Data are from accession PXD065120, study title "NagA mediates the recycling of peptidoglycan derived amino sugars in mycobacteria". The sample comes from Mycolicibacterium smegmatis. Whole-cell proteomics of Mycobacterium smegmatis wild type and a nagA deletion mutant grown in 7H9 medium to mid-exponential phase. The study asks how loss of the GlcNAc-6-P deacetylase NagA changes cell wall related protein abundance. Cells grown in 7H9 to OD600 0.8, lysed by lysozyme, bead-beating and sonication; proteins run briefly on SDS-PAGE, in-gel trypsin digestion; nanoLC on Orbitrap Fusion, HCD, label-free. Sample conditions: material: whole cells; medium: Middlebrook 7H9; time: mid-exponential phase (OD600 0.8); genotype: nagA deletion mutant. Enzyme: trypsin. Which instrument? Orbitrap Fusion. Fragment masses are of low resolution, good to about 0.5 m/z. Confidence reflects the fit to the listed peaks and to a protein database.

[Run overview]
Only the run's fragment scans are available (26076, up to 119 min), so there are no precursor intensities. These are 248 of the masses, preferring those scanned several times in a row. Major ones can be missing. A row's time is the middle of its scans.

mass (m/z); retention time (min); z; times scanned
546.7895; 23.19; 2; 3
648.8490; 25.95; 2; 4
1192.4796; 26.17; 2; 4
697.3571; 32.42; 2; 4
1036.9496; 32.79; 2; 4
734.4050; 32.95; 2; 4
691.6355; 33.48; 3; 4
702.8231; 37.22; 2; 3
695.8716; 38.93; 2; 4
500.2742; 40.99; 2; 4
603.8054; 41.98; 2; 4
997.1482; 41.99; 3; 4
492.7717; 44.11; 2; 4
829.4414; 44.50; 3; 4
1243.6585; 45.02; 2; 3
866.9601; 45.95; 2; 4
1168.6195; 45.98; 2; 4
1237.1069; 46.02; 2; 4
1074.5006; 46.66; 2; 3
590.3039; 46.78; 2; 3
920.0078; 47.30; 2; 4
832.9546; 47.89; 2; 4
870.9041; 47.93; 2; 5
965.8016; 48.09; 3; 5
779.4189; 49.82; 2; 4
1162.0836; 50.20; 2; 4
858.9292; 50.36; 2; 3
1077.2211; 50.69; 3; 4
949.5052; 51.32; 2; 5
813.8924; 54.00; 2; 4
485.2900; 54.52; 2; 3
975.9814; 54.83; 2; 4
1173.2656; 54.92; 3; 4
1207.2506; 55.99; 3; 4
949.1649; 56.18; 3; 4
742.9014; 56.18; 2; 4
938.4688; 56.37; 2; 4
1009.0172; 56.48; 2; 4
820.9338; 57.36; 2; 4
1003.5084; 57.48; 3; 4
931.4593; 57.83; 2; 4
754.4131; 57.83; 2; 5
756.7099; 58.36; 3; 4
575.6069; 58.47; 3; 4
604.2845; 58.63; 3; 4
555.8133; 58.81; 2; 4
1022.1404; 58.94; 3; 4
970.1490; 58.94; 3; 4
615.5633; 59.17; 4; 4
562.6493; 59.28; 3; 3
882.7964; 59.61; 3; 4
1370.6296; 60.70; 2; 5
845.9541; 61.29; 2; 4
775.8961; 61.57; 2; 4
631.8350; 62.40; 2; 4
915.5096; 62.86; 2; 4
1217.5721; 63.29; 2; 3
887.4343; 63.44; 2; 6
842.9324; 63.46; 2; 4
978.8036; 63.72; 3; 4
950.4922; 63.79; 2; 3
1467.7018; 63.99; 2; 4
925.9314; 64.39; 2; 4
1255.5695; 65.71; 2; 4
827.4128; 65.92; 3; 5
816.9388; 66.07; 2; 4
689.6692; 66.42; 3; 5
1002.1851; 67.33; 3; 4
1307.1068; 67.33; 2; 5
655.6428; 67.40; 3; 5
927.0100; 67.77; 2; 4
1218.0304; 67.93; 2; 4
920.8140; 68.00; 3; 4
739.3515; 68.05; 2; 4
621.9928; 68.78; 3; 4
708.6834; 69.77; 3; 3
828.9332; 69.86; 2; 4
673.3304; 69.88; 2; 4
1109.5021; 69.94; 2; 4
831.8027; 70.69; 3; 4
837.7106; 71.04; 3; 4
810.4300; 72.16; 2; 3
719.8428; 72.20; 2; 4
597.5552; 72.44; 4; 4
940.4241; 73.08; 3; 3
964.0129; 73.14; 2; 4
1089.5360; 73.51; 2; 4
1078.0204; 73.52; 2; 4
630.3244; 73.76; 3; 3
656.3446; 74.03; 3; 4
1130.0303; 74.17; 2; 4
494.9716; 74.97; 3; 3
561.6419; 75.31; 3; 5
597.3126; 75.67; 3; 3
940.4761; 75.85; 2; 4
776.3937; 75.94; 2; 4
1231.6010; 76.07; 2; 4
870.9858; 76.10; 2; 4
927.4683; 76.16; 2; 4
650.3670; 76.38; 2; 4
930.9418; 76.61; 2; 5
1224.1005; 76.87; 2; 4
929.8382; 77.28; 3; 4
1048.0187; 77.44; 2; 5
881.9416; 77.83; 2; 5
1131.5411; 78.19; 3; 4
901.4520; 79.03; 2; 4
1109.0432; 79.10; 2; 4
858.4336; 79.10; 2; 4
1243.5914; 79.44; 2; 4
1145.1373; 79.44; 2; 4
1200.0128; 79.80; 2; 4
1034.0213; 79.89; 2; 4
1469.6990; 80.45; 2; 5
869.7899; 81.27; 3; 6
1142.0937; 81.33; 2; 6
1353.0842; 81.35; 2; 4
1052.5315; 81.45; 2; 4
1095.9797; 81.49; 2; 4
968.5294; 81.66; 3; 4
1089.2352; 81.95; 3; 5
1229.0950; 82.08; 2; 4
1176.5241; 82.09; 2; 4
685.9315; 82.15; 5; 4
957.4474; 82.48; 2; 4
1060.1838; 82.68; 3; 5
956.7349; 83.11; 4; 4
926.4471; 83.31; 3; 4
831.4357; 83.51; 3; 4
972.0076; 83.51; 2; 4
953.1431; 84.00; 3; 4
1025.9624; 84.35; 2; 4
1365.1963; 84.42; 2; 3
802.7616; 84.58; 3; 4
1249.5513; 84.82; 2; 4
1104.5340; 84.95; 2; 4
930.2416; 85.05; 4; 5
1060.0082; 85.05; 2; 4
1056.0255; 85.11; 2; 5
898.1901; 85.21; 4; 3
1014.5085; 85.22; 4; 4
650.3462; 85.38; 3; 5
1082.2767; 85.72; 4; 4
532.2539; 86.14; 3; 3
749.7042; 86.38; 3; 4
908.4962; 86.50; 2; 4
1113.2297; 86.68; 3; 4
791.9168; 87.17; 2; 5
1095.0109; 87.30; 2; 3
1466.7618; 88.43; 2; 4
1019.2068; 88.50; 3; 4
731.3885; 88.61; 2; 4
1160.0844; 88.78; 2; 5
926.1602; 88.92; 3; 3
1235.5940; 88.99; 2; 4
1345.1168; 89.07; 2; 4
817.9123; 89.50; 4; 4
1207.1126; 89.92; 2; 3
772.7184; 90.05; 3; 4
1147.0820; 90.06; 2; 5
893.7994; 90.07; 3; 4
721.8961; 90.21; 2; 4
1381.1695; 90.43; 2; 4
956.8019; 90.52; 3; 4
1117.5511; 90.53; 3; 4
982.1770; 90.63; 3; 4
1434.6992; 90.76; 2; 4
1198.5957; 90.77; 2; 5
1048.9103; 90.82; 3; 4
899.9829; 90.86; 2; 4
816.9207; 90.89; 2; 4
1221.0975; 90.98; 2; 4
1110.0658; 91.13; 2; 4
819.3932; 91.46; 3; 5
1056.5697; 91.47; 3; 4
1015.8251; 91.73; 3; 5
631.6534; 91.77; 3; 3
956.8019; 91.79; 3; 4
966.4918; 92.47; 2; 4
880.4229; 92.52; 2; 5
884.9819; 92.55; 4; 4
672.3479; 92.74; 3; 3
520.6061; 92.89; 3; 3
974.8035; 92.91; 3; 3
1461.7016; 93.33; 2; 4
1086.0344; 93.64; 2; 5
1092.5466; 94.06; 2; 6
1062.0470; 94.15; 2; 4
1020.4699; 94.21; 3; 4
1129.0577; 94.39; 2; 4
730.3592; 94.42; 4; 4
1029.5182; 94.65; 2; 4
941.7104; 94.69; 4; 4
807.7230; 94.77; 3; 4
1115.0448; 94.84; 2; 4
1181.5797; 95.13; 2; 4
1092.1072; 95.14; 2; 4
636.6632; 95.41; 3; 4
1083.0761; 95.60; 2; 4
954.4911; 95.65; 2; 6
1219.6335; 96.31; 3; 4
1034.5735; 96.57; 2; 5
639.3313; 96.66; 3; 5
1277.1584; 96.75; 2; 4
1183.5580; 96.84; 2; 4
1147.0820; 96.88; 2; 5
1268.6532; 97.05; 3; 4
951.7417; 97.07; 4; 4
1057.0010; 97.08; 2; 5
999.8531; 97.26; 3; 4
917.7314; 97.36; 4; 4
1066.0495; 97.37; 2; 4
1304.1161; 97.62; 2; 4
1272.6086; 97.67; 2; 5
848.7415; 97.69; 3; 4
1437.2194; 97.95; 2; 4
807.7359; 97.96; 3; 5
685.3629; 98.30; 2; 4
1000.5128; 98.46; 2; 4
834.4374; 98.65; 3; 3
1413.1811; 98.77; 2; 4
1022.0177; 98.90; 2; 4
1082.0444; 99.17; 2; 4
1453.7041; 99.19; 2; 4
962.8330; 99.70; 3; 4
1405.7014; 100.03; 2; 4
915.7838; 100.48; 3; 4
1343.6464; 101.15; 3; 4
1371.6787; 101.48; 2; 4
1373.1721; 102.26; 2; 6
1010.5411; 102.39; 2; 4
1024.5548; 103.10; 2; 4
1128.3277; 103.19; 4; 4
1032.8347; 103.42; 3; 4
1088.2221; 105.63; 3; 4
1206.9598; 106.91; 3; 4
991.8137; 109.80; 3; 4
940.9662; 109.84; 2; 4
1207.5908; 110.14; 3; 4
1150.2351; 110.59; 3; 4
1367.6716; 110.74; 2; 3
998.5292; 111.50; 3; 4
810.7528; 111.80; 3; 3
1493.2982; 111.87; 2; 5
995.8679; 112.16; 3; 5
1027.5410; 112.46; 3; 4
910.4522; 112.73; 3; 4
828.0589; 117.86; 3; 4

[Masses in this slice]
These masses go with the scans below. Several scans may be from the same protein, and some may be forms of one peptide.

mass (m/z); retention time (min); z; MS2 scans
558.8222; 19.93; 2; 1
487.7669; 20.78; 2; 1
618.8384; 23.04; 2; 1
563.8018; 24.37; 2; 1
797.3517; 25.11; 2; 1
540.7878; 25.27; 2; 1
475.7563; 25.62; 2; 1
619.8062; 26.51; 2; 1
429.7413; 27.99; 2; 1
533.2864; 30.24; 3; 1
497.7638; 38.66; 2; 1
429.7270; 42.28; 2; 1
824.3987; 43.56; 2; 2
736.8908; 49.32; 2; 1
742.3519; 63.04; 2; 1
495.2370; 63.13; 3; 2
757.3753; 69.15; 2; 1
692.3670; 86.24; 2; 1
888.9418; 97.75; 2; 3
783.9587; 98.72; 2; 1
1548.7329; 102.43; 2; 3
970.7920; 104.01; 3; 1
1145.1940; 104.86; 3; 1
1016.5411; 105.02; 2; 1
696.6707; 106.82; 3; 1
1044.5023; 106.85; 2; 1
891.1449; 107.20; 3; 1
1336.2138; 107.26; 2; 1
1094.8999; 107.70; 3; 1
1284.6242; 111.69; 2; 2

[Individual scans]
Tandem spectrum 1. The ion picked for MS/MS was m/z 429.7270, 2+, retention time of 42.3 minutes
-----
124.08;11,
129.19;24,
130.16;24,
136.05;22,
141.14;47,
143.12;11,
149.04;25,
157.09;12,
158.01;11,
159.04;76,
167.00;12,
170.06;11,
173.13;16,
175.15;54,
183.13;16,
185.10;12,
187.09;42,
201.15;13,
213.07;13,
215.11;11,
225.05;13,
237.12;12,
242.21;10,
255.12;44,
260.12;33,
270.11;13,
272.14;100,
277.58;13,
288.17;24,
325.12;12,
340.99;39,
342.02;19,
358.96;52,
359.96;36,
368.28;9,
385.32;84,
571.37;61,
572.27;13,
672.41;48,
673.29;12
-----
Annotation:
- 175.15: y_1 +R
- 272.14: y_2 +P
- 385.32: y_3 +L
- 571.37: y_4 +W
- 672.41: y_5 +T
- 187.09: b_2 +GE
- 288.17: b_3 +T
- 157.09: y_1-H2O
- 368.28: y_3-NH3
- 270.11: b_3-H2O
- 260.12: a_3
- 572.27: y_4 M+1
- 673.29: y_5 M+1
Likeliest peptide: GETWLPR
Confidence: 99%
Source protein: Ribulokinase (MSMEI_1673, I7F995)

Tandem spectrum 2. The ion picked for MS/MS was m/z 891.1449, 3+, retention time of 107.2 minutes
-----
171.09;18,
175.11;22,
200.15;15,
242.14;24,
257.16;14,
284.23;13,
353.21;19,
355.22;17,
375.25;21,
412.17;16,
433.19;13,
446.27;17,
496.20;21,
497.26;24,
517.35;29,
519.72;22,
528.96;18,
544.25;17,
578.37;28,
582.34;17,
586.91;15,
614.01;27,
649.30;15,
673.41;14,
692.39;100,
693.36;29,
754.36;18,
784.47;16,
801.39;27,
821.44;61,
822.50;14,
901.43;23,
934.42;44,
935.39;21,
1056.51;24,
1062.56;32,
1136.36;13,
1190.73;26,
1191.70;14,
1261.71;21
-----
Annotation:
- 175.11: y_1 +R
- 496.20: y_4 +SFS
- 692.39: y_6 +PV
- 821.44: y_7 +E
- 934.42: y_8 +L
- 1062.56: y_9 +Q
- 1190.73: y_10 +Q
- 1261.71: y_11 +A
- 242.14: b_3 +AGI
- 517.35: b_5 +FQ
- 673.41: b_7 +GV
- 801.39: b_8 +Q
- 1056.51: b_11 +PSA
- 528.96: b_11++
- 614.01: b_13++ +VA
- 649.30: b_14++ +A
- 784.47: b_8-NH3
- 578.37: y_5-NH3 or b_12++
- 693.36: y_6 M+1
- 822.50: y_7 M+1
- 935.39: y_8 M+1
- 1191.70: y_10 M+1
Likeliest peptide: AGIFQGVQPSAVAALAQQLEPVSFSR
Confidence: 99%
Source protein: CRP-like cAMP-activated global transcriptional regulator (MSMEG_0539, A0QPW2)

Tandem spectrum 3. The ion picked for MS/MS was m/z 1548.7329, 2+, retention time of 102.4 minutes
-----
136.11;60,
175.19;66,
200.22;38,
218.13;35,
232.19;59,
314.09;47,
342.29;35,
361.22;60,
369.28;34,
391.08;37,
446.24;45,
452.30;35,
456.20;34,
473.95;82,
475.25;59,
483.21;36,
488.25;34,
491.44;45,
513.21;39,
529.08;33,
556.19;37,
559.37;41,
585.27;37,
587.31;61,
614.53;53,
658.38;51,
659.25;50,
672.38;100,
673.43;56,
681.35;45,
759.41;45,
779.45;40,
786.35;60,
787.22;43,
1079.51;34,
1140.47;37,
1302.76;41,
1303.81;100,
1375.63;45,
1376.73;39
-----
Annotation:
- 175.19: y_1 +R
- 232.19: y_2 +G
- 361.22: y_3 +E
- 672.38: y_6 +PTI
- 786.35: y_7 +N
- 1375.63: y_12
- 488.25: b_5-NH3
- 658.38: b_7-H2O
- 673.43: y_6 M+1
- 1376.73: y_12 M+1
Likeliest peptide: YGQGVGNYLATGTYFEPSLYENPTIEGR
Confidence: 90%
Source protein: Hydrogenase-2, large subunit (hybC, A0QUM7)

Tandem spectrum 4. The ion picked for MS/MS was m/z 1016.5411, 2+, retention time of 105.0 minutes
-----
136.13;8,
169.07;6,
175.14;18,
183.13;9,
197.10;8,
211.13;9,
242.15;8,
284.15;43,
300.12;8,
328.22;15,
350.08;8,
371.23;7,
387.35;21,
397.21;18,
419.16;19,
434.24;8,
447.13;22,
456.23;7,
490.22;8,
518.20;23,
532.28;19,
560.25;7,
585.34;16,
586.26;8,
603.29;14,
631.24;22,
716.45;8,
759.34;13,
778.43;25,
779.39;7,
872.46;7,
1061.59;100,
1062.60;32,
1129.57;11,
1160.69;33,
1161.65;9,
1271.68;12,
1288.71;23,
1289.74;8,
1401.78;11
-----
Annotation:
- 175.14: y_1 +R
- 387.35: y_3 +VL
- 778.43: y_6 +YID
- 1061.59: y_9 +PAD
- 1160.69: y_10 +V
- 1288.71: y_11 +Q
- 1401.78: y_12 +L
- 211.13: b_2 +LP
- 397.21: b_4 +AD
- 560.25: b_5 +Y
- 631.24: b_6 +A
- 872.46: b_8 +LQ
- 1271.68: y_11-NH3
- 183.13: a_2
- 532.28: a_5
- 603.29: a_6
- 716.45: a_7
- 136.13: immonium Y
- 779.39: y_6 M+1
- 1062.60: y_9 M+1
- 1161.65: y_10 M+1
- 1289.74: y_11 M+1
Likeliest peptide: LPADYALQVPADYIDVLR
Confidence: 99%
Source protein: Ribulokinase (MSMEI_1673, I7F995)

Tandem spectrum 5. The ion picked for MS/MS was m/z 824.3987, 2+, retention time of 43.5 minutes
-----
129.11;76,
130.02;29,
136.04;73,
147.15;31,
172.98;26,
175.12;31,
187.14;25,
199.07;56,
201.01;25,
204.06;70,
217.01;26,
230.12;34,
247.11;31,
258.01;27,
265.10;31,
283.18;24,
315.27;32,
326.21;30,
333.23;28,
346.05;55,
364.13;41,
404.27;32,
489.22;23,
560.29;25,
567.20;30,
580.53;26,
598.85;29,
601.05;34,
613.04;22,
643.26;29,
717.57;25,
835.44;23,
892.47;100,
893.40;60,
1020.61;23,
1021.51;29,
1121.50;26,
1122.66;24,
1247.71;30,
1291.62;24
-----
Annotation:
- 147.15: y_1 +K
- 204.06: y_2 +G
- 333.23: y_3 +E
- 404.27: y_4 +A
- 567.20: y_5 +Y
- 892.47: y_8 +PVE
- 1020.61: y_9 +K
- 1121.50: y_10 +T
- 643.26: y_11++ +Y
- 217.01: b_2 +ES
- 364.13: b_3 +F
- 129.11: y_1-H2O
- 187.14: y_2-NH3
- 199.07: b_2-H2O
- 835.44: b_7-H2O
- 136.04: immonium Y
- 893.40: y_8 M+1
Likeliest peptide: ESFYTKPVEYAEGK
Confidence: 99%
Source protein: Hydrogenase-2, large subunit (hybC, A0QUM7)

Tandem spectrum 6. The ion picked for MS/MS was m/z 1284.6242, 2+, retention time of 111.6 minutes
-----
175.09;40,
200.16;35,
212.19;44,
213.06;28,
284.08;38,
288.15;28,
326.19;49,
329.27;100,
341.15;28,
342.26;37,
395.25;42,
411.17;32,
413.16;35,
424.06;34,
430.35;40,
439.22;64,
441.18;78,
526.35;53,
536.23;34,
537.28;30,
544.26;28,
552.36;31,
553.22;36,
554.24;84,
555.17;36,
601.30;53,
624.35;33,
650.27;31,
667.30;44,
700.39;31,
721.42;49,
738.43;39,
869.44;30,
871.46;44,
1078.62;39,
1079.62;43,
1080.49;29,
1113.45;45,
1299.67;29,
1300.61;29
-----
Annotation:
- 175.09: y_1 +R
- 329.27: y_3 +PG
- 430.35: y_4 +T
- 544.26: y_5 +N
- 601.30: y_6 +G
- 700.39: y_7 +V
- 871.46: y_9 +GN
- 1113.45: y_11 +QN
- 1299.67: y_12 +W
- 213.06: b_2 +DP
- 441.18: b_4 +NN
- 554.24: b_5 +L
- 667.30: b_6 +L
- 738.43: b_7 +A
- 869.44: b_8 +M
- 536.23: b_5-H2O
- 721.42: b_7-NH3
- 650.27: b_6-NH3 or y_12++
- 555.17: b_5 M+1
- 1300.61: y_12 M+1
Likeliest peptide: DPNNLLAMLWTWQNGNVGNTPGR
Confidence: 99%
Source protein: Homoserine O-acetyltransferase (MSMEI_6590, I7GG46)

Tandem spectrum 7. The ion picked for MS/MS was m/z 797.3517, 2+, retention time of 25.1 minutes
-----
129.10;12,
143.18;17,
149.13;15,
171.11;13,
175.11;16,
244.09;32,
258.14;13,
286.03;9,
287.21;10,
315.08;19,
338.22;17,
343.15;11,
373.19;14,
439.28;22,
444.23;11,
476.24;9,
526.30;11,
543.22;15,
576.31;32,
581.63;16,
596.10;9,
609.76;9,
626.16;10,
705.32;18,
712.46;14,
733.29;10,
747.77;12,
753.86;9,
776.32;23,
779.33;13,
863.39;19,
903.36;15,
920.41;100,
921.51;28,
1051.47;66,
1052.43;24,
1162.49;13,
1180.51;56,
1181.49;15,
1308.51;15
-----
Annotation:
- 175.11: y_1 +R
- 338.22: y_2 +Y
- 439.28: y_3 +T
- 576.31: y_4 +H
- 705.32: y_5 +E
- 776.32: y_6 +A
- 863.39: y_7 +S
- 920.41: y_8 +G
- 1051.47: y_9 +M
- 526.30: y_9++
- 1180.51: y_10 +E
- 1308.51: y_12 +GA
- 712.46: y_13++ +D
- 747.77: y_14++ +A
- 171.11: b_2 +VA
- 286.03: b_3 +D
- 343.15: b_4 +G
- 543.22: b_6 +AE
- 903.36: y_8-NH3
- 1162.49: y_10-H2O
- 143.18: a_2
- 258.14: a_3
- 315.08: a_4
- 921.51: y_8 M+1
- 1052.43: y_9 M+1
- 1181.49: y_10 M+1
Likeliest peptide: VADGAEMGSAEHTYR
Confidence: 99%
Source protein: Ribulokinase (MSMEI_1673, I7F995)

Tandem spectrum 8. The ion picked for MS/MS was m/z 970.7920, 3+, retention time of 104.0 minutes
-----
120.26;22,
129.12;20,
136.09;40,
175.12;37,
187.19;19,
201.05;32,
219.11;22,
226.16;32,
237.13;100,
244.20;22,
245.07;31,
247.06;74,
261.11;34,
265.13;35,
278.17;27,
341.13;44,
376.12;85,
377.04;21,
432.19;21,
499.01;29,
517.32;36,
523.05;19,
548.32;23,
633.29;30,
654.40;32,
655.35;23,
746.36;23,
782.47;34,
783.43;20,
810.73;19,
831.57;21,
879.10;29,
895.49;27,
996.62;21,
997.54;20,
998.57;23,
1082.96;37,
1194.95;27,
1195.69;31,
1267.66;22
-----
Annotation:
- 175.12: y_1 +R
- 517.32: y_5
- 654.40: y_6 +H
- 782.47: y_7 +Q
- 895.49: y_8 +L
- 996.62: y_9 +T
- 499.01: y_9++
- 1267.66: y_12 +GDV
- 1194.95: y_21++
- 247.06: b_2 +MD
- 376.12: b_3 +E
- 523.05: b_4 +F
- 432.19: b_7++ +PQD
- 219.11: a_2
- 548.32: y_10++ or y_15+++
- 120.26: immonium F
- 136.09: immonium Y
- 377.04: b_3 M+1
- 783.43: y_7 M+1
Likeliest peptide: MDEFPQDYELFDLGDVTLQHGATLR
Confidence: 90%
Source protein: Homoserine O-acetyltransferase (MSMEI_6590, I7GG46)

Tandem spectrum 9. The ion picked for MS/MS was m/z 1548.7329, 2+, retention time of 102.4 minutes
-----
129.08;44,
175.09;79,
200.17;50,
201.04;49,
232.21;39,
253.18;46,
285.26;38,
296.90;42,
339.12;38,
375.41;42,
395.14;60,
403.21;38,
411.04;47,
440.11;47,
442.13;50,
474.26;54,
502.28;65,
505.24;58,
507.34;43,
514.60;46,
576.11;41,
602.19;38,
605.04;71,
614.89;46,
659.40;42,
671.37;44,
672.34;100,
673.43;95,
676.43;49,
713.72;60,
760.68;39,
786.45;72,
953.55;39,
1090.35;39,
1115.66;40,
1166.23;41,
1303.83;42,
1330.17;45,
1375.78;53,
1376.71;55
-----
Same precursor as scan 3 and at about the same time. The peaks in common include scan 3's y_1, y_2, y_6, y_7 and y_12.
Annotation:
- 175.09: y_1 +R
- 232.21: y_2 +G
- 474.26: y_4 +IE
- 672.34: y_6 +PT
- 786.45: y_7 +N
- 1375.78: y_12
- 505.24: b_5
- 676.43: b_7 +GN
- 1376.71: y_12 M+1
Likeliest peptide: YGQGVGNYLATGTYFEPSLYENPTIEGR
Confidence: 90%
Source protein: Hydrogenase-2, large subunit (hybC, A0QUM7)

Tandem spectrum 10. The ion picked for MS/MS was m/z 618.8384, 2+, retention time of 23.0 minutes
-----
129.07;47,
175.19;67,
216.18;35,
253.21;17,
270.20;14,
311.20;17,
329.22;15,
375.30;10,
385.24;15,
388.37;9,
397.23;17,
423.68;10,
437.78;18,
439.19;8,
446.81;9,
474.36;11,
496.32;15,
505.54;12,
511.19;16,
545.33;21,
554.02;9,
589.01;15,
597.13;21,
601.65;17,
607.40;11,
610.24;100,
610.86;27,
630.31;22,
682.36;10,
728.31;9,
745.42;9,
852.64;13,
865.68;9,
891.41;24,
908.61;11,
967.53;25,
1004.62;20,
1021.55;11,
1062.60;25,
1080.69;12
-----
Annotation:
- 175.19: y_1 +R
- 630.31: y_5
- 745.42: y_6 +D
- 908.61: y_7 +Y
- 1021.55: y_8 +L
- 216.18: b_2 +SK
- 329.22: b_3 +L
- 607.40: b_5 +YD
- 1062.60: b_9
- 311.20: b_3-H2O
- 474.36: b_4-H2O
- 610.24: parent-H2O++
Likeliest peptide: SKLYDEAVRR
Confidence: 99%
Source protein: Hydrogenase-2, large subunit (hybC, A0QUM7)

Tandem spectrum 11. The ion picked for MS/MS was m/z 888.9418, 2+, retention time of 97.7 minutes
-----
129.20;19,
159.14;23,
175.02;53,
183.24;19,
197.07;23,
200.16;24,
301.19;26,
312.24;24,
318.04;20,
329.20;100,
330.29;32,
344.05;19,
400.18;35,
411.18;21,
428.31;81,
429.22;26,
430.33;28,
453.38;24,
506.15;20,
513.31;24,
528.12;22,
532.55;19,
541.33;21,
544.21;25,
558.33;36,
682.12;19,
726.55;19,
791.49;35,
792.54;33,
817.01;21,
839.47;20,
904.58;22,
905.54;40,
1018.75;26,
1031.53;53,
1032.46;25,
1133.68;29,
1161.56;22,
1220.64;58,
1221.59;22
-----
Annotation:
- 175.02: y_1 +R
- 329.20: y_3 +PG
- 428.31: y_4 +V
- 791.49: y_7 +FTD
- 904.58: y_8 +I
- 558.33: b_5
- 1133.68: b_10
- 312.24: y_3-NH3
- 541.33: b_5-NH3
- 429.22: y_4 M+1
Likeliest peptide: TNDNLSDLIFTDVPGR
Confidence: 90%
Source protein: CRP-like cAMP-activated global transcriptional regulator (MSMEG_0539, A0QPW2)

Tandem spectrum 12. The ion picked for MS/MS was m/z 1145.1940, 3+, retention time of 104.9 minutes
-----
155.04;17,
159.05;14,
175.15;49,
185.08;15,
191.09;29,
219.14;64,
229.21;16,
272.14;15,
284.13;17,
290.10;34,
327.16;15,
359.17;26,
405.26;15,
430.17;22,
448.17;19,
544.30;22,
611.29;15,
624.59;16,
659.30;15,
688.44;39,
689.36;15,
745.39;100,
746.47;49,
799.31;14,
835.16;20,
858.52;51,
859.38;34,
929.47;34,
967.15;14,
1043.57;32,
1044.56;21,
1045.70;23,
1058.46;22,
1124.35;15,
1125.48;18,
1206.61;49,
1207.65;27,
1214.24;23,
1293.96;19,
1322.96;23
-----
Annotation:
- 175.15: y_1 +R
- 405.26: y_3 +MV
- 688.44: y_6 +PSV
- 745.39: y_7 +G
- 858.52: y_8 +I
- 929.47: y_9 +A
- 1043.57: y_10 +N
- 1206.61: y_11 +Y
- 219.14: b_2 +M[+15.9949]A
- 290.10: b_3 +A
- 448.17: b_5 +SA
- 835.16: b_16++
- 272.14: b_3-H2O
- 359.17: b_4-H2O
- 430.17: b_5-H2O
- 191.09: a_2
- 689.36: y_6 M+1
- 746.47: y_7 M+1
- 859.38: y_8 M+1
- 1044.56: y_10 M+1
- 1207.65: y_11 M+1
Likeliest peptide: M[+15.9949]AASAPDAETHQDDDPLFADIYNAIGPSVMVR
Confidence: 90%
Source protein: Hydrogenase-2, large subunit (hybC, A0QUM7)

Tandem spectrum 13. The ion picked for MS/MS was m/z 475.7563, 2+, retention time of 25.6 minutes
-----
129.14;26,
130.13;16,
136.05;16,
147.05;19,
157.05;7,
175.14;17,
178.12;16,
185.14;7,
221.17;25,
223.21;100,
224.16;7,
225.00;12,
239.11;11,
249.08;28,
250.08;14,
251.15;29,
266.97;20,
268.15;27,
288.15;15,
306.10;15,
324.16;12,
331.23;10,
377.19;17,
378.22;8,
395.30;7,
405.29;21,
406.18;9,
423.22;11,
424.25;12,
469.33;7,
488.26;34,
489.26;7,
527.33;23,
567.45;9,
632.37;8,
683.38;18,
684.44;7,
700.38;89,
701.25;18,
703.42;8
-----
Annotation:
- 175.14: y_1 +R
- 288.15: y_2 +L
- 488.26: y_4 +AE
- 700.38: y_6 +PD
- 251.15: b_2 +HI
- 157.05: y_1-H2O
- 683.38: y_6-NH3
- 223.21: a_2
- 489.26: y_4 M+1
- 684.44: y_6-NH3 M+1
- 701.25: y_6 M+1
Likeliest peptide: HIPDAELR
Confidence: 99%
Source protein: Homoserine O-acetyltransferase (MSMEI_6590, I7GG46)

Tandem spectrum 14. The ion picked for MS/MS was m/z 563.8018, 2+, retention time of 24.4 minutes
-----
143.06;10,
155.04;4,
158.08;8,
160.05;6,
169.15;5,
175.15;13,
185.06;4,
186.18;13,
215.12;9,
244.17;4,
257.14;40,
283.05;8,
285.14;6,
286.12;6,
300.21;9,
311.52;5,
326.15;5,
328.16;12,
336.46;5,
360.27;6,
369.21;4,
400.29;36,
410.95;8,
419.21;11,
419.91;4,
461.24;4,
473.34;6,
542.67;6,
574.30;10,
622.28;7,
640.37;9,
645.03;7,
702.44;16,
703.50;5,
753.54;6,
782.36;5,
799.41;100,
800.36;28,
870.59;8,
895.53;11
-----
Annotation:
- 175.15: y_1 +R
- 360.27: y_3 +GQ
- 473.34: y_4 +L
- 574.30: y_5 +T
- 702.44: y_7 +GA
- 799.41: y_8 +P
- 400.29: y_8++
- 870.59: y_9 +A
- 143.06: b_2 +AA
- 257.14: b_3 +N
- 328.16: b_4 +A
- 158.08: y_1-NH3
- 285.14: y_2-H2O
- 782.36: y_8-NH3
- 300.21: a_4
- 703.50: y_7 M+1
- 800.36: y_8 M+1
Likeliest peptide: AANAPGATLGQR
Confidence: 99%
Source protein: Conserved hypothetical alanine rich protein (MSMEI_0053, I7F4G7)

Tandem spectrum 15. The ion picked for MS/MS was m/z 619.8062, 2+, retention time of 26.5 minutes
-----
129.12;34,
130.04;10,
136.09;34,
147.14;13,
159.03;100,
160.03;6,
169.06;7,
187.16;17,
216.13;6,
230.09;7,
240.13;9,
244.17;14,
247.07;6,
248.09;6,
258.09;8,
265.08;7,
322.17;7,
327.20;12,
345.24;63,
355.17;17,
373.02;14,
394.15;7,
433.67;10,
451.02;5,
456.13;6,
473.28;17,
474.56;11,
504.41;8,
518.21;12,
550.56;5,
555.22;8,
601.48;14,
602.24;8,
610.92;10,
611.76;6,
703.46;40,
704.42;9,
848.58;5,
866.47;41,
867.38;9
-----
Annotation:
- 147.14: y_1 +K
- 248.09: y_2 +T
- 345.24: y_3 +P
- 473.28: y_4 +K
- 703.46: y_6 +TE
- 866.47: y_7 +Y
- 433.67: y_7++
- 555.22: y_9++ +GW
- 187.16: b_2 +EG
- 373.02: b_3 +W
- 129.12: y_1-H2O
- 230.09: y_2-H2O
- 327.20: y_3-H2O
- 848.58: y_7-H2O
- 169.06: b_2-H2O
- 355.17: b_3-H2O
- 518.21: b_4-H2O
- 610.92: parent-H2O++
- 136.09: immonium Y
- 704.42: y_6 M+1
- 867.38: y_7 M+1
Likeliest peptide: EGWYTEKPTK
Confidence: 99%
Source protein: Homoserine O-acetyltransferase (MSMEI_6590, I7GG46)

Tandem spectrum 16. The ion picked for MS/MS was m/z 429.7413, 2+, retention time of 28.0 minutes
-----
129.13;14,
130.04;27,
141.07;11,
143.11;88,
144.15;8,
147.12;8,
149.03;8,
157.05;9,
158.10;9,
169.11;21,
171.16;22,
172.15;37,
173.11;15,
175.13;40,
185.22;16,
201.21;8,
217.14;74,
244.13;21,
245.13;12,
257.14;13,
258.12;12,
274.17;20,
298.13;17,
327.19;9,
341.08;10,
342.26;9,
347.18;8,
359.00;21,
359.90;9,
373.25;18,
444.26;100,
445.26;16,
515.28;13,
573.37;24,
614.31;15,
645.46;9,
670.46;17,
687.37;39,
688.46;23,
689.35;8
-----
Annotation:
- 147.12: y_1 +K
- 347.18: y_3 +AE
- 444.26: y_4 +P
- 515.28: y_5 +A
- 614.31: y_6 +V
- 129.13: y_1-H2O
- 130.04: y_1-NH3
- 217.14: a_2
- 445.26: y_4 M+1
Likeliest peptide: MIVAPAEK
Confidence: 99%
Source protein: Homoserine O-acetyltransferase (MSMEI_6590, I7GG46)

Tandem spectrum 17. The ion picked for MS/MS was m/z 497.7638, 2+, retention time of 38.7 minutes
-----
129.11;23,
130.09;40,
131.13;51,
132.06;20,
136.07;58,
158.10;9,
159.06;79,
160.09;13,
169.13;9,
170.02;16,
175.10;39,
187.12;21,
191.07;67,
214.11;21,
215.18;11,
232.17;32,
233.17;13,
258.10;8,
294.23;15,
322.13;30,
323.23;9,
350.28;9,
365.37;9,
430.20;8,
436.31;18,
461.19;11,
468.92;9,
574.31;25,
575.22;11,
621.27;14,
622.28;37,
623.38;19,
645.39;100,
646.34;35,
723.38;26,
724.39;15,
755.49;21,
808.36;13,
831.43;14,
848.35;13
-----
Annotation:
- 294.23: y_2 +FK
- 365.37: y_3 +A
- 436.31: y_4 +A
- 622.28: y_6 +AD
- 723.38: y_7 +T
- 159.06: b_2 +SA
- 848.35: b_9
- 129.11: y_1-H2O
- 130.09: y_1-NH3
- 131.13: a_2
- 623.38: y_6 M+1
- 724.39: y_7 M+1
Likeliest peptide: SALTADAAFK
Confidence: 99%
Source protein: Homoserine O-acetyltransferase (MSMEI_6590, I7GG46)

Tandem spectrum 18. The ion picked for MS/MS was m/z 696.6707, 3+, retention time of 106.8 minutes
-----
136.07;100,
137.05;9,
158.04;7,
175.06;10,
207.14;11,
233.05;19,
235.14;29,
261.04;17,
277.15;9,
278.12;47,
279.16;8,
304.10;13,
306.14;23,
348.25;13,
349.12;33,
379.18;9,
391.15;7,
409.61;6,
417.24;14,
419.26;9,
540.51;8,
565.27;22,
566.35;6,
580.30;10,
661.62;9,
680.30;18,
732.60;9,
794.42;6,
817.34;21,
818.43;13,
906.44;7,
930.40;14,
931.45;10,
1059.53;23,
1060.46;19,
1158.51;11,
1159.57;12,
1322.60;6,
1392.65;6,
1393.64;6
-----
Annotation:
- 175.06: y_1 +R
- 379.18: y_3 +FG
- 565.27: y_4 +W
- 680.30: y_5 +D
- 817.34: y_6 +H
- 409.61: y_6++
- 1059.53: y_8 +EL
- 661.62: y_10++ +YV
- 1392.65: y_11 +A
- 732.60: y_12++ +A
- 906.44: y_15++ +ALY
- 278.12: b_2 +YN
- 349.12: b_3 +A
- 158.04: y_1-NH3
- 261.04: b_2-NH3
- 930.40: y_7 or b_8
- 1158.51: y_9 or b_10
- 136.07: immonium Y
- 566.35: y_4 M+1
- 818.43: y_6 M+1
- 1060.46: y_8 M+1
- 1393.64: y_11 M+1
Likeliest peptide: YNALYAAYVELHDWFGR
Confidence: 99%
Source protein: Ribulokinase (MSMEI_1673, I7F995)

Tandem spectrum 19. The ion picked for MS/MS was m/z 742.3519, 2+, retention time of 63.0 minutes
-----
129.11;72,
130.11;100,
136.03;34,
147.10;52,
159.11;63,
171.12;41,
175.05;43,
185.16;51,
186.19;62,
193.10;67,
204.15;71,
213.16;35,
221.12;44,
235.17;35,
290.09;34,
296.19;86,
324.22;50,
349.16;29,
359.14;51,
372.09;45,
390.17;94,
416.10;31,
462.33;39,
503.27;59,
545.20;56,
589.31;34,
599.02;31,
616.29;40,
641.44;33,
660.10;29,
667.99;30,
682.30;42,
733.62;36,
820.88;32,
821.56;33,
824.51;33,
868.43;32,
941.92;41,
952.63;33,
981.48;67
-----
Annotation:
- 147.10: y_1 +K
- 204.15: y_2 +G
- 390.17: y_4 +GE
- 503.27: y_5 +I
- 616.29: y_6 +L
- 324.22: b_2 +HW
- 682.30: b_5 +DNE
- 868.43: b_6 +W
- 981.48: b_7 +L
- 129.11: y_1-H2O
- 296.19: a_2
- 733.62: parent-H2O++
- 159.11: immonium W
Likeliest peptide: HWDNEWLIGEGK
Confidence: 99%
Source protein: Homoserine O-acetyltransferase (MSMEI_6590, I7GG46)

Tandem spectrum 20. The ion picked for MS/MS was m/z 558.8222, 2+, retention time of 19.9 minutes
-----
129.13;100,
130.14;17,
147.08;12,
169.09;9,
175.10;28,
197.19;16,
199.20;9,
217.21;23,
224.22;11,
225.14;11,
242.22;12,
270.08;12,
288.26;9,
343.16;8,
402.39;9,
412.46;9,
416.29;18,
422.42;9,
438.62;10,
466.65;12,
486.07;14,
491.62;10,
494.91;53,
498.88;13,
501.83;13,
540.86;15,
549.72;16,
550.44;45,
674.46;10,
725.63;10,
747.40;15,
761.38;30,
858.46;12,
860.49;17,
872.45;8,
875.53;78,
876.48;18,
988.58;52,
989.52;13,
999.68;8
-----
Annotation:
- 147.08: y_1 +K
- 416.29: y_3 +LR
- 674.46: y_5 +EE
- 761.38: y_6 +S
- 875.53: y_7 +N
- 988.58: y_8 +L
- 494.91: y_8++
- 242.22: b_2 +KL
- 129.13: y_1-H2O
- 858.46: y_7-NH3
- 224.22: b_2-H2O
- 225.14: b_2-NH3
- 549.72: parent-H2O++
- 876.48: y_7 M+1
- 989.52: y_8 M+1
Likeliest peptide: KLNSEELRK
Confidence: 99%
Source protein: HBHA-like protein (MSMEG_0919, Q3I5Q7)

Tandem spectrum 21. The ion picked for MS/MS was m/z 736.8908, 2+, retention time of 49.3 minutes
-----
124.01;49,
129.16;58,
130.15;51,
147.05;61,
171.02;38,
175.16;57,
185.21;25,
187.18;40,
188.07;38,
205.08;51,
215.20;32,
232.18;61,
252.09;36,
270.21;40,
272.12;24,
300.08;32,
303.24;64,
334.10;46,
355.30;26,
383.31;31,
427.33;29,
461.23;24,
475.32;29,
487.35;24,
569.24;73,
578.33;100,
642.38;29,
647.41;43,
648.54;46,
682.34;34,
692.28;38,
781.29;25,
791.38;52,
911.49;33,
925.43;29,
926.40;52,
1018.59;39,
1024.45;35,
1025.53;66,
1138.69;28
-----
Annotation:
- 147.05: y_1 +K
- 303.24: y_3 +GV
- 692.28: y_6 +FLE
- 791.38: y_7 +V
- 1018.59: y_9 +NI
- 578.33: y_10++ +H
- 569.24: b_5
- 682.34: b_6 +I
- 781.29: b_7 +V
- 129.16: y_1-H2O
- 1138.69: y_10-NH3
- 171.02: b_2-H2O
- 300.08: b_3-H2O
- 427.33: a_4
Likeliest peptide: TSEHNIVFLEGVK
Confidence: 99%
Source protein: Homoserine O-acetyltransferase (MSMEI_6590, I7GG46)

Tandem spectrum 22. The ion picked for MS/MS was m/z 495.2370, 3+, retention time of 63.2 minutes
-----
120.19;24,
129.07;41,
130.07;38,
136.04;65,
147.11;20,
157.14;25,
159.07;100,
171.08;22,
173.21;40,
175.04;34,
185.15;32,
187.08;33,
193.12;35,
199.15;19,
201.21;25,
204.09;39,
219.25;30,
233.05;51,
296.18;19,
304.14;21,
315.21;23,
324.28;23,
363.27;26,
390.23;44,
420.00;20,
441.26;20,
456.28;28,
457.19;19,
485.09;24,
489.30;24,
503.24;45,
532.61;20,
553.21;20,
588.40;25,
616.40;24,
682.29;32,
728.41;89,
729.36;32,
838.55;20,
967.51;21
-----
The same neutral mass as scan 19, at another charge and at about the same time. Recurring here: scan 19's b_2, b_5, y_1, y_2, y_4, y_5 and y_6.
Annotation:
- 147.11: y_1 +K
- 204.09: y_2 +G
- 390.23: y_4 +GE
- 503.24: y_5 +I
- 616.40: y_6 +L
- 324.28: b_2 +HW
- 553.21: b_4 +DN
- 682.29: b_5 +E
- 129.07: y_1-H2O
- 315.21: y_3-H2O
- 296.18: a_2
- 489.30: parent-H2O+++
- 159.07: immonium W
Likeliest peptide: HWDNEWLIGEGK
Confidence: 99%
Source protein: Homoserine O-acetyltransferase (MSMEI_6590, I7GG46)

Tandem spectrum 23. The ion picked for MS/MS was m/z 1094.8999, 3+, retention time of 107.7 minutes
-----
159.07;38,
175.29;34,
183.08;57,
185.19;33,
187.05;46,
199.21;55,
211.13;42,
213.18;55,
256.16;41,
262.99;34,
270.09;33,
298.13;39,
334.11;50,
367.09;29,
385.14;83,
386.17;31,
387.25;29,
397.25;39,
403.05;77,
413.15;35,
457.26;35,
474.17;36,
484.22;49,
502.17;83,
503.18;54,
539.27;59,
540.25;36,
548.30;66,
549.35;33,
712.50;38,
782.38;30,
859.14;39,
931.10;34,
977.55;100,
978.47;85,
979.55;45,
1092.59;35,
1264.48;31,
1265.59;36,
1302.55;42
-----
Annotation:
- 175.29: y_1 +R
- 539.27: y_5
- 270.09: y_5++
- 977.55: y_9
- 1092.59: y_10 +D
- 859.14: y_16++
- 931.10: y_18++ +GS
- 187.05: b_2 +DA
- 403.05: b_4 +SE
- 502.17: b_5 +V
- 484.22: b_5-H2O
- 159.07: a_2
- 385.14: b_4-H2O or b_8++
Likeliest peptide: DASEVLGPIEQALVGSPIVDAEDPVELGHVAR
Confidence: 90%
Source protein: Hydrogenase-2, large subunit (hybC, A0QUM7)

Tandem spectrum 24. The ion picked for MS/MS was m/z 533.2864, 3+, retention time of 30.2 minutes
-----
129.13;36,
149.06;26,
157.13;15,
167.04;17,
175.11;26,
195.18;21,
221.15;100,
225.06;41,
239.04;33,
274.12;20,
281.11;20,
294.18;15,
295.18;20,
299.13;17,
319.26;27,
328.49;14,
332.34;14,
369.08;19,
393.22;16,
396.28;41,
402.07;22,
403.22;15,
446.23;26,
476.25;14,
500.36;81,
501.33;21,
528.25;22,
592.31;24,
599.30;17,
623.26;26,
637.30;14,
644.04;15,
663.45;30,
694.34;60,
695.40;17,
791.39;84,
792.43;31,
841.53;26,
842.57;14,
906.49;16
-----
Annotation:
- 175.11: y_1 +R
- 274.12: y_2 +V
- 403.22: y_3 +E
- 500.36: y_4 +P
- 637.30: y_5 +H
- 319.26: y_5++
- 791.39: y_7 +PG
- 396.28: y_7++
- 369.08: y_10+++ +EAL
- 195.18: b_2 +HG
- 294.18: b_3 +V
- 393.22: b_4 +V
- 623.26: b_6 +TE
- 157.13: y_1-H2O
- 476.25: b_5-H2O
- 167.04: a_2
- 694.34: y_6 or b_7
- 501.33: y_4 M+1
- 792.43: y_7 M+1
Likeliest peptide: HGVVTEALPGHPEVR
Confidence: 99%
Source protein: Ribulokinase (MSMEI_1673, I7F995)

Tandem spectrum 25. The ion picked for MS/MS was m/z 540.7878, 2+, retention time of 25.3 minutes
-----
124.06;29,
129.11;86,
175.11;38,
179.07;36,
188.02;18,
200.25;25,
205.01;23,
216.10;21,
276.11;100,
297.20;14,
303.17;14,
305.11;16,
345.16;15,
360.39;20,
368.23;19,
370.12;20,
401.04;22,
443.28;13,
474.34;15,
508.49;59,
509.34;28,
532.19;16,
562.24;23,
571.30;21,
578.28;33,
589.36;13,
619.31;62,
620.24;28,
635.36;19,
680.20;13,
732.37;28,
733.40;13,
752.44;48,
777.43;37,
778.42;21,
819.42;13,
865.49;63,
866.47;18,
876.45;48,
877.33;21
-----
Relative to scan 10, the neutral mass is about 156.10 Da lighter. Recurring here: scan 10's b_2 and y_1. Moved by the same mass: that scan's y_5 to 474.34 (y_4 here), y_6 to 589.36 (y_5 here), y_7 to 752.44 (y_6 here), y_8 to 865.49 (y_7 here).
Annotation:
- 175.11: y_1 +R
- 345.16: y_3 +AV
- 474.34: y_4 +E
- 589.36: y_5 +D
- 752.44: y_6 +Y
- 865.49: y_7 +L
- 216.10: b_2 +SK
- 571.30: y_5-H2O
- 188.02: a_2
- 866.47: y_7 M+1
Likeliest peptide: SKLYDEAVR
Confidence: 99%
Source protein: Hydrogenase-2, large subunit (hybC, A0QUM7)

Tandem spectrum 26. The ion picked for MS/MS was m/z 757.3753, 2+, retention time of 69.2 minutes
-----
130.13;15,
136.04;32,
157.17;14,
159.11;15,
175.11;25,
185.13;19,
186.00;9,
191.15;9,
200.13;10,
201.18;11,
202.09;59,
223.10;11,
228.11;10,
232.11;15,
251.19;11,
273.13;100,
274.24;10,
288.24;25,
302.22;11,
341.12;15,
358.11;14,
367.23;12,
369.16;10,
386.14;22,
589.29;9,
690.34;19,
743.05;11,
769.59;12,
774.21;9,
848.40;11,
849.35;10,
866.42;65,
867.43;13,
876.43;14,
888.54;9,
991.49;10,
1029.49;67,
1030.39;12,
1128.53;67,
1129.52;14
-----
Annotation:
- 175.11: y_1 +R
- 232.11: y_2 +G
- 866.42: y_7
- 1029.49: y_8 +Y
- 1128.53: y_9 +V
- 202.09: b_2 +SN
- 273.13: b_3 +A
- 386.14: b_4 +I
- 157.17: y_1-H2O
- 302.22: y_3-NH3
- 848.40: y_7-H2O
- 185.13: b_2-NH3
- 369.16: b_4-NH3
- 136.04: immonium Y
- 159.11: immonium W
- 867.43: y_7 M+1
- 1030.39: y_8 M+1
- 1129.52: y_9 M+1
Likeliest peptide: SNAIVYPTWYSGR
Confidence: 99%
Source protein: Homoserine O-acetyltransferase (MSMEI_6590, I7GG46)

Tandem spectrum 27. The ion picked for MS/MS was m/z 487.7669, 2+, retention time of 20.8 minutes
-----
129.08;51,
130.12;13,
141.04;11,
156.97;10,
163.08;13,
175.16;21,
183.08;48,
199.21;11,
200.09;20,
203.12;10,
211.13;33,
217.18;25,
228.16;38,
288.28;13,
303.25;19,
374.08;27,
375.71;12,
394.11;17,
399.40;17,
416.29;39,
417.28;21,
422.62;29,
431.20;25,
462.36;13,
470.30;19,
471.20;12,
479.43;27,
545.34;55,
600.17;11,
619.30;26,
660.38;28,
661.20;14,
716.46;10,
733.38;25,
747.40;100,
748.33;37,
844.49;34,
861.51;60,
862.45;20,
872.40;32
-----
Annotation:
- 303.25: y_2 +RK
- 416.29: y_3 +L
- 545.34: y_4 +E
- 660.38: y_5 +D
- 747.40: y_6 +S
- 861.51: y_7 +N
- 431.20: y_7++
- 228.16: b_2 +LN
- 129.08: y_1-H2O
- 211.13: b_2-NH3
- 200.09: a_2
- 661.20: y_5 M+1
- 748.33: y_6 M+1
- 862.45: y_7 M+1
Likeliest peptide: LNSDELRK
Confidence: 99%
Source protein: HBHA-like protein (MSMEG_0919, Q3I5Q7)

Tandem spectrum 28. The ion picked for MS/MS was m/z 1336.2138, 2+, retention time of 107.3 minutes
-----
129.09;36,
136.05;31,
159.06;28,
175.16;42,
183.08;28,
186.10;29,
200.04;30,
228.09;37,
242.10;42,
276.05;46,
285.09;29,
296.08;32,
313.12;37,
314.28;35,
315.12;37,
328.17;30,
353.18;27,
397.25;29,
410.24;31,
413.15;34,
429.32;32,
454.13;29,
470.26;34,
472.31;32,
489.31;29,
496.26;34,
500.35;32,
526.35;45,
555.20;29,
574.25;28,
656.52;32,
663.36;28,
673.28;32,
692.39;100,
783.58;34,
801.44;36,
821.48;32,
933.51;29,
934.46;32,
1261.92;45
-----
The same neutral mass as scan 2, in a different charge state and at about the same time. The peaks in common include scan 2's b_3, b_7, b_8, y_1, y_4, y_6, y_7 and y_8.
Annotation:
- 175.16: y_1 +R
- 496.26: y_4 +SFS
- 692.39: y_6 +PV
- 821.48: y_7 +E
- 934.46: y_8 +L
- 129.09: b_2 +AG
- 242.10: b_3 +I
- 574.25: b_6 +FQG
- 673.28: b_7 +V
- 801.44: b_8 +Q
- 500.35: b_5-NH3
- 489.31: a_5
Likeliest peptide: AGIFQGVQPSAVAALAQQLEPVSFSR
Confidence: 90%
Source protein: CRP-like cAMP-activated global transcriptional regulator (MSMEG_0539, A0QPW2)

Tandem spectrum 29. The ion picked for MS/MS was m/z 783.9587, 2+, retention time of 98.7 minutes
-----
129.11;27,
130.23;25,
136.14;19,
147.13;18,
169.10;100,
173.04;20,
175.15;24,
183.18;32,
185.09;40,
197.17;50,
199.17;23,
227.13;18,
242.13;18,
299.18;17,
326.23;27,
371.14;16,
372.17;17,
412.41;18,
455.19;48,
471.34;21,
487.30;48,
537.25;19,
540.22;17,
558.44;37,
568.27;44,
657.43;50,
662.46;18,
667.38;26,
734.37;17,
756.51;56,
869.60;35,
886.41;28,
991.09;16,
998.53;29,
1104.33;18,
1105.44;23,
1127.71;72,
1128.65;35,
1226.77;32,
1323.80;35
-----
Annotation:
- 147.13: y_1 +K
- 487.30: y_5
- 558.44: y_6 +A
- 657.43: y_7 +V
- 756.51: y_8 +V
- 869.60: y_9 +L
- 998.53: y_10 +E
- 1127.71: y_11 +E
- 1226.77: y_12 +V
- 1323.80: y_13 +P
- 662.46: y_13++
- 129.11: y_1-H2O
- 242.13: y_2-H2O
- 227.13: b_3-NH3
- 412.41: a_5 or y_4-H2O
- 1128.65: y_11 M+1
Likeliest peptide: SGVPVEELVVAGGLIK
Confidence: 99%
Source protein: Ribulokinase (MSMEI_1673, I7F995)

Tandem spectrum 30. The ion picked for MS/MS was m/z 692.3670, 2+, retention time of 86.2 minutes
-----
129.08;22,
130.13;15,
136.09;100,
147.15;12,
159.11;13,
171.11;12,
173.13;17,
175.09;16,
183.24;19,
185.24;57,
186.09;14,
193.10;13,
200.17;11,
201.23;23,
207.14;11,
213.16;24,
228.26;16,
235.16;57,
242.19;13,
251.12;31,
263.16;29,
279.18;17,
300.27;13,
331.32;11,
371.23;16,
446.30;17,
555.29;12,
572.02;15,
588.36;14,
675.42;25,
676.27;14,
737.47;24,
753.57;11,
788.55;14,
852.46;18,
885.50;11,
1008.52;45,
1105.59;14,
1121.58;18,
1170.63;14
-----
Annotation:
- 175.09: y_1 +R
- 737.47: y_7
- 852.46: y_8 +D
- 1008.52: y_10 +GV
- 1121.58: y_11 +I
- 263.16: b_2 +YV
- 235.16: a_2
Likeliest peptide: YVIGVDFGTLSGR
Confidence: 90%
Source protein: Ribulokinase (MSMEI_1673, I7F995)

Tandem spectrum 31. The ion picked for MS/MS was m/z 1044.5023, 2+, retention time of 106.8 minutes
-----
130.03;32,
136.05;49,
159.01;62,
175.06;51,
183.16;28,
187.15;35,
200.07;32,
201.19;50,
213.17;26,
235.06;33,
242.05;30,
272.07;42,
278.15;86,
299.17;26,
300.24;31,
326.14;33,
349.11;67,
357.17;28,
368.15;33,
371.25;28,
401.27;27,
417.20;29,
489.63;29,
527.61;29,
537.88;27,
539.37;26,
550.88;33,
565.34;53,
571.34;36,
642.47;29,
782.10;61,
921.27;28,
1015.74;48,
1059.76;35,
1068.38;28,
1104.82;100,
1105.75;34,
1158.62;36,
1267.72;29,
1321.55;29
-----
Same neutral mass as scan 18, in a different charge state and at about the same time. Recurring here: scan 18's b_2, b_3, y_1 and y_4.
Annotation:
- 175.06: y_1 +R
- 565.34: y_4 +WFG
- 1158.62: y_9
- 1321.55: y_10 +Y
- 278.15: b_2 +YN
- 349.11: b_3 +A
- 159.01: immonium W
Likeliest peptide: YNALYAAYVELHDWFGR
Confidence: 90%
Source protein: Ribulokinase (MSMEI_1673, I7F995)

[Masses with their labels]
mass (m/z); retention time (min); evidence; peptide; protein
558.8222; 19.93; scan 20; KLNSEELRK; HBHA-like protein (Q3I5Q7)
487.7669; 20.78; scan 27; LNSDELRK; HBHA-like protein (Q3I5Q7)
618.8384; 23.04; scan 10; SKLYDEAVRR; hybC
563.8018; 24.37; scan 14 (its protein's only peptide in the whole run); AANAPGATLGQR; Conserved hypothetical alanine rich protein (I7F4G7) (rests on one peptide)
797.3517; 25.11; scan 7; VADGAEMGSAEHTYR; Ribulokinase (I7F995)
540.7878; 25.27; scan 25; SKLYDEAVR; hybC
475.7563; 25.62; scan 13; HIPDAELR; Homoserine O-acetyltransferase (I7GG46)
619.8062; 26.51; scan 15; EGWYTEKPTK; Homoserine O-acetyltransferase (I7GG46)
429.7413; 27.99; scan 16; MIVAPAEK; Homoserine O-acetyltransferase (I7GG46)
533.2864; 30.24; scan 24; HGVVTEALPGHPEVR; Ribulokinase (I7F995)
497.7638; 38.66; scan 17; SALTADAAFK; Homoserine O-acetyltransferase (I7GG46)
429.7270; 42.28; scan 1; GETWLPR; Ribulokinase (I7F995)
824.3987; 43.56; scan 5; ESFYTKPVEYAEGK; hybC
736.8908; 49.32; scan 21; TSEHNIVFLEGVK; Homoserine O-acetyltransferase (I7GG46)
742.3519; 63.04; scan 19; HWDNEWLIGEGK; Homoserine O-acetyltransferase (I7GG46)
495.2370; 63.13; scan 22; HWDNEWLIGEGK; Homoserine O-acetyltransferase (I7GG46)
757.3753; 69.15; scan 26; SNAIVYPTWYSGR; Homoserine O-acetyltransferase (I7GG46)
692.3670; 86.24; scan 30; YVIGVDFGTLSGR; Ribulokinase (I7F995)
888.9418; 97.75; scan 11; TNDNLSDLIFTDVPGR; CRP-like cAMP-activated global transcriptional regulator (A0QPW2)
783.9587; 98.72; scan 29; SGVPVEELVVAGGLIK; Ribulokinase (I7F995)
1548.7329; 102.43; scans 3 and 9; YGQGVGNYLATGTYFEPSLYENPTIEGR; hybC
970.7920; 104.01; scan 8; MDEFPQDYELFDLGDVTLQHGATLR; Homoserine O-acetyltransferase (I7GG46)
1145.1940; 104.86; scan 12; M[+15.9949]AASAPDAETHQDDDPLFADIYNAIGPSVMVR; hybC
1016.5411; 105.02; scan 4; LPADYALQVPADYIDVLR; Ribulokinase (I7F995)
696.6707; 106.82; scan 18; YNALYAAYVELHDWFGR; Ribulokinase (I7F995)
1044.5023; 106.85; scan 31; YNALYAAYVELHDWFGR; Ribulokinase (I7F995)
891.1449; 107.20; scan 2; AGIFQGVQPSAVAALAQQLEPVSFSR; CRP-like cAMP-activated global transcriptional regulator (A0QPW2)
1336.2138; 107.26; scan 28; AGIFQGVQPSAVAALAQQLEPVSFSR; CRP-like cAMP-activated global transcriptional regulator (A0QPW2)
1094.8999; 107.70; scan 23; DASEVLGPIEQALVGSPIVDAEDPVELGHVAR; hybC
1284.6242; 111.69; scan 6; DPNNLLAMLWTWQNGNVGNTPGR; Homoserine O-acetyltransferase (I7GG46)

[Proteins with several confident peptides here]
- Scans 1, 4, 7, 18, 24, 29, 30 and 31: 7 peptides of Ribulokinase (MSMEI_1673, I7F995). These scans cover residues 9-21, 27-74, 150-156, 439-454 and 522-538 of its 563 residues.
- Scans 2, 11 and 28: 2 peptides of CRP-like cAMP-activated global transcriptional regulator (MSMEG_0539, A0QPW2). These scans cover residues 8-33 and 134-149 of its 224 residues.
- Scans 3, 5, 9, 10, 12, 23 and 25: 6 peptides of Hydrogenase-2, large subunit (hybC, A0QUM7). These scans cover residues 125-134, 250-277, 364-395, 421-434 and 474-505 of its 535 residues.
- Scans 6, 8, 13, 15, 16, 17, 19, 21, 22 and 26: 9 peptides of Homoserine O-acetyltransferase (MSMEI_6590, I7GG46). These scans cover residues 20-44, 61-85, 180-212, 261-283, 300-307 and 322-329 of its 361 residues.
- Scans 20 and 27: 2 peptides of HBHA-like protein (MSMEG_0919, Q3I5Q7). These scans cover residues 77-93 of its 232 residues.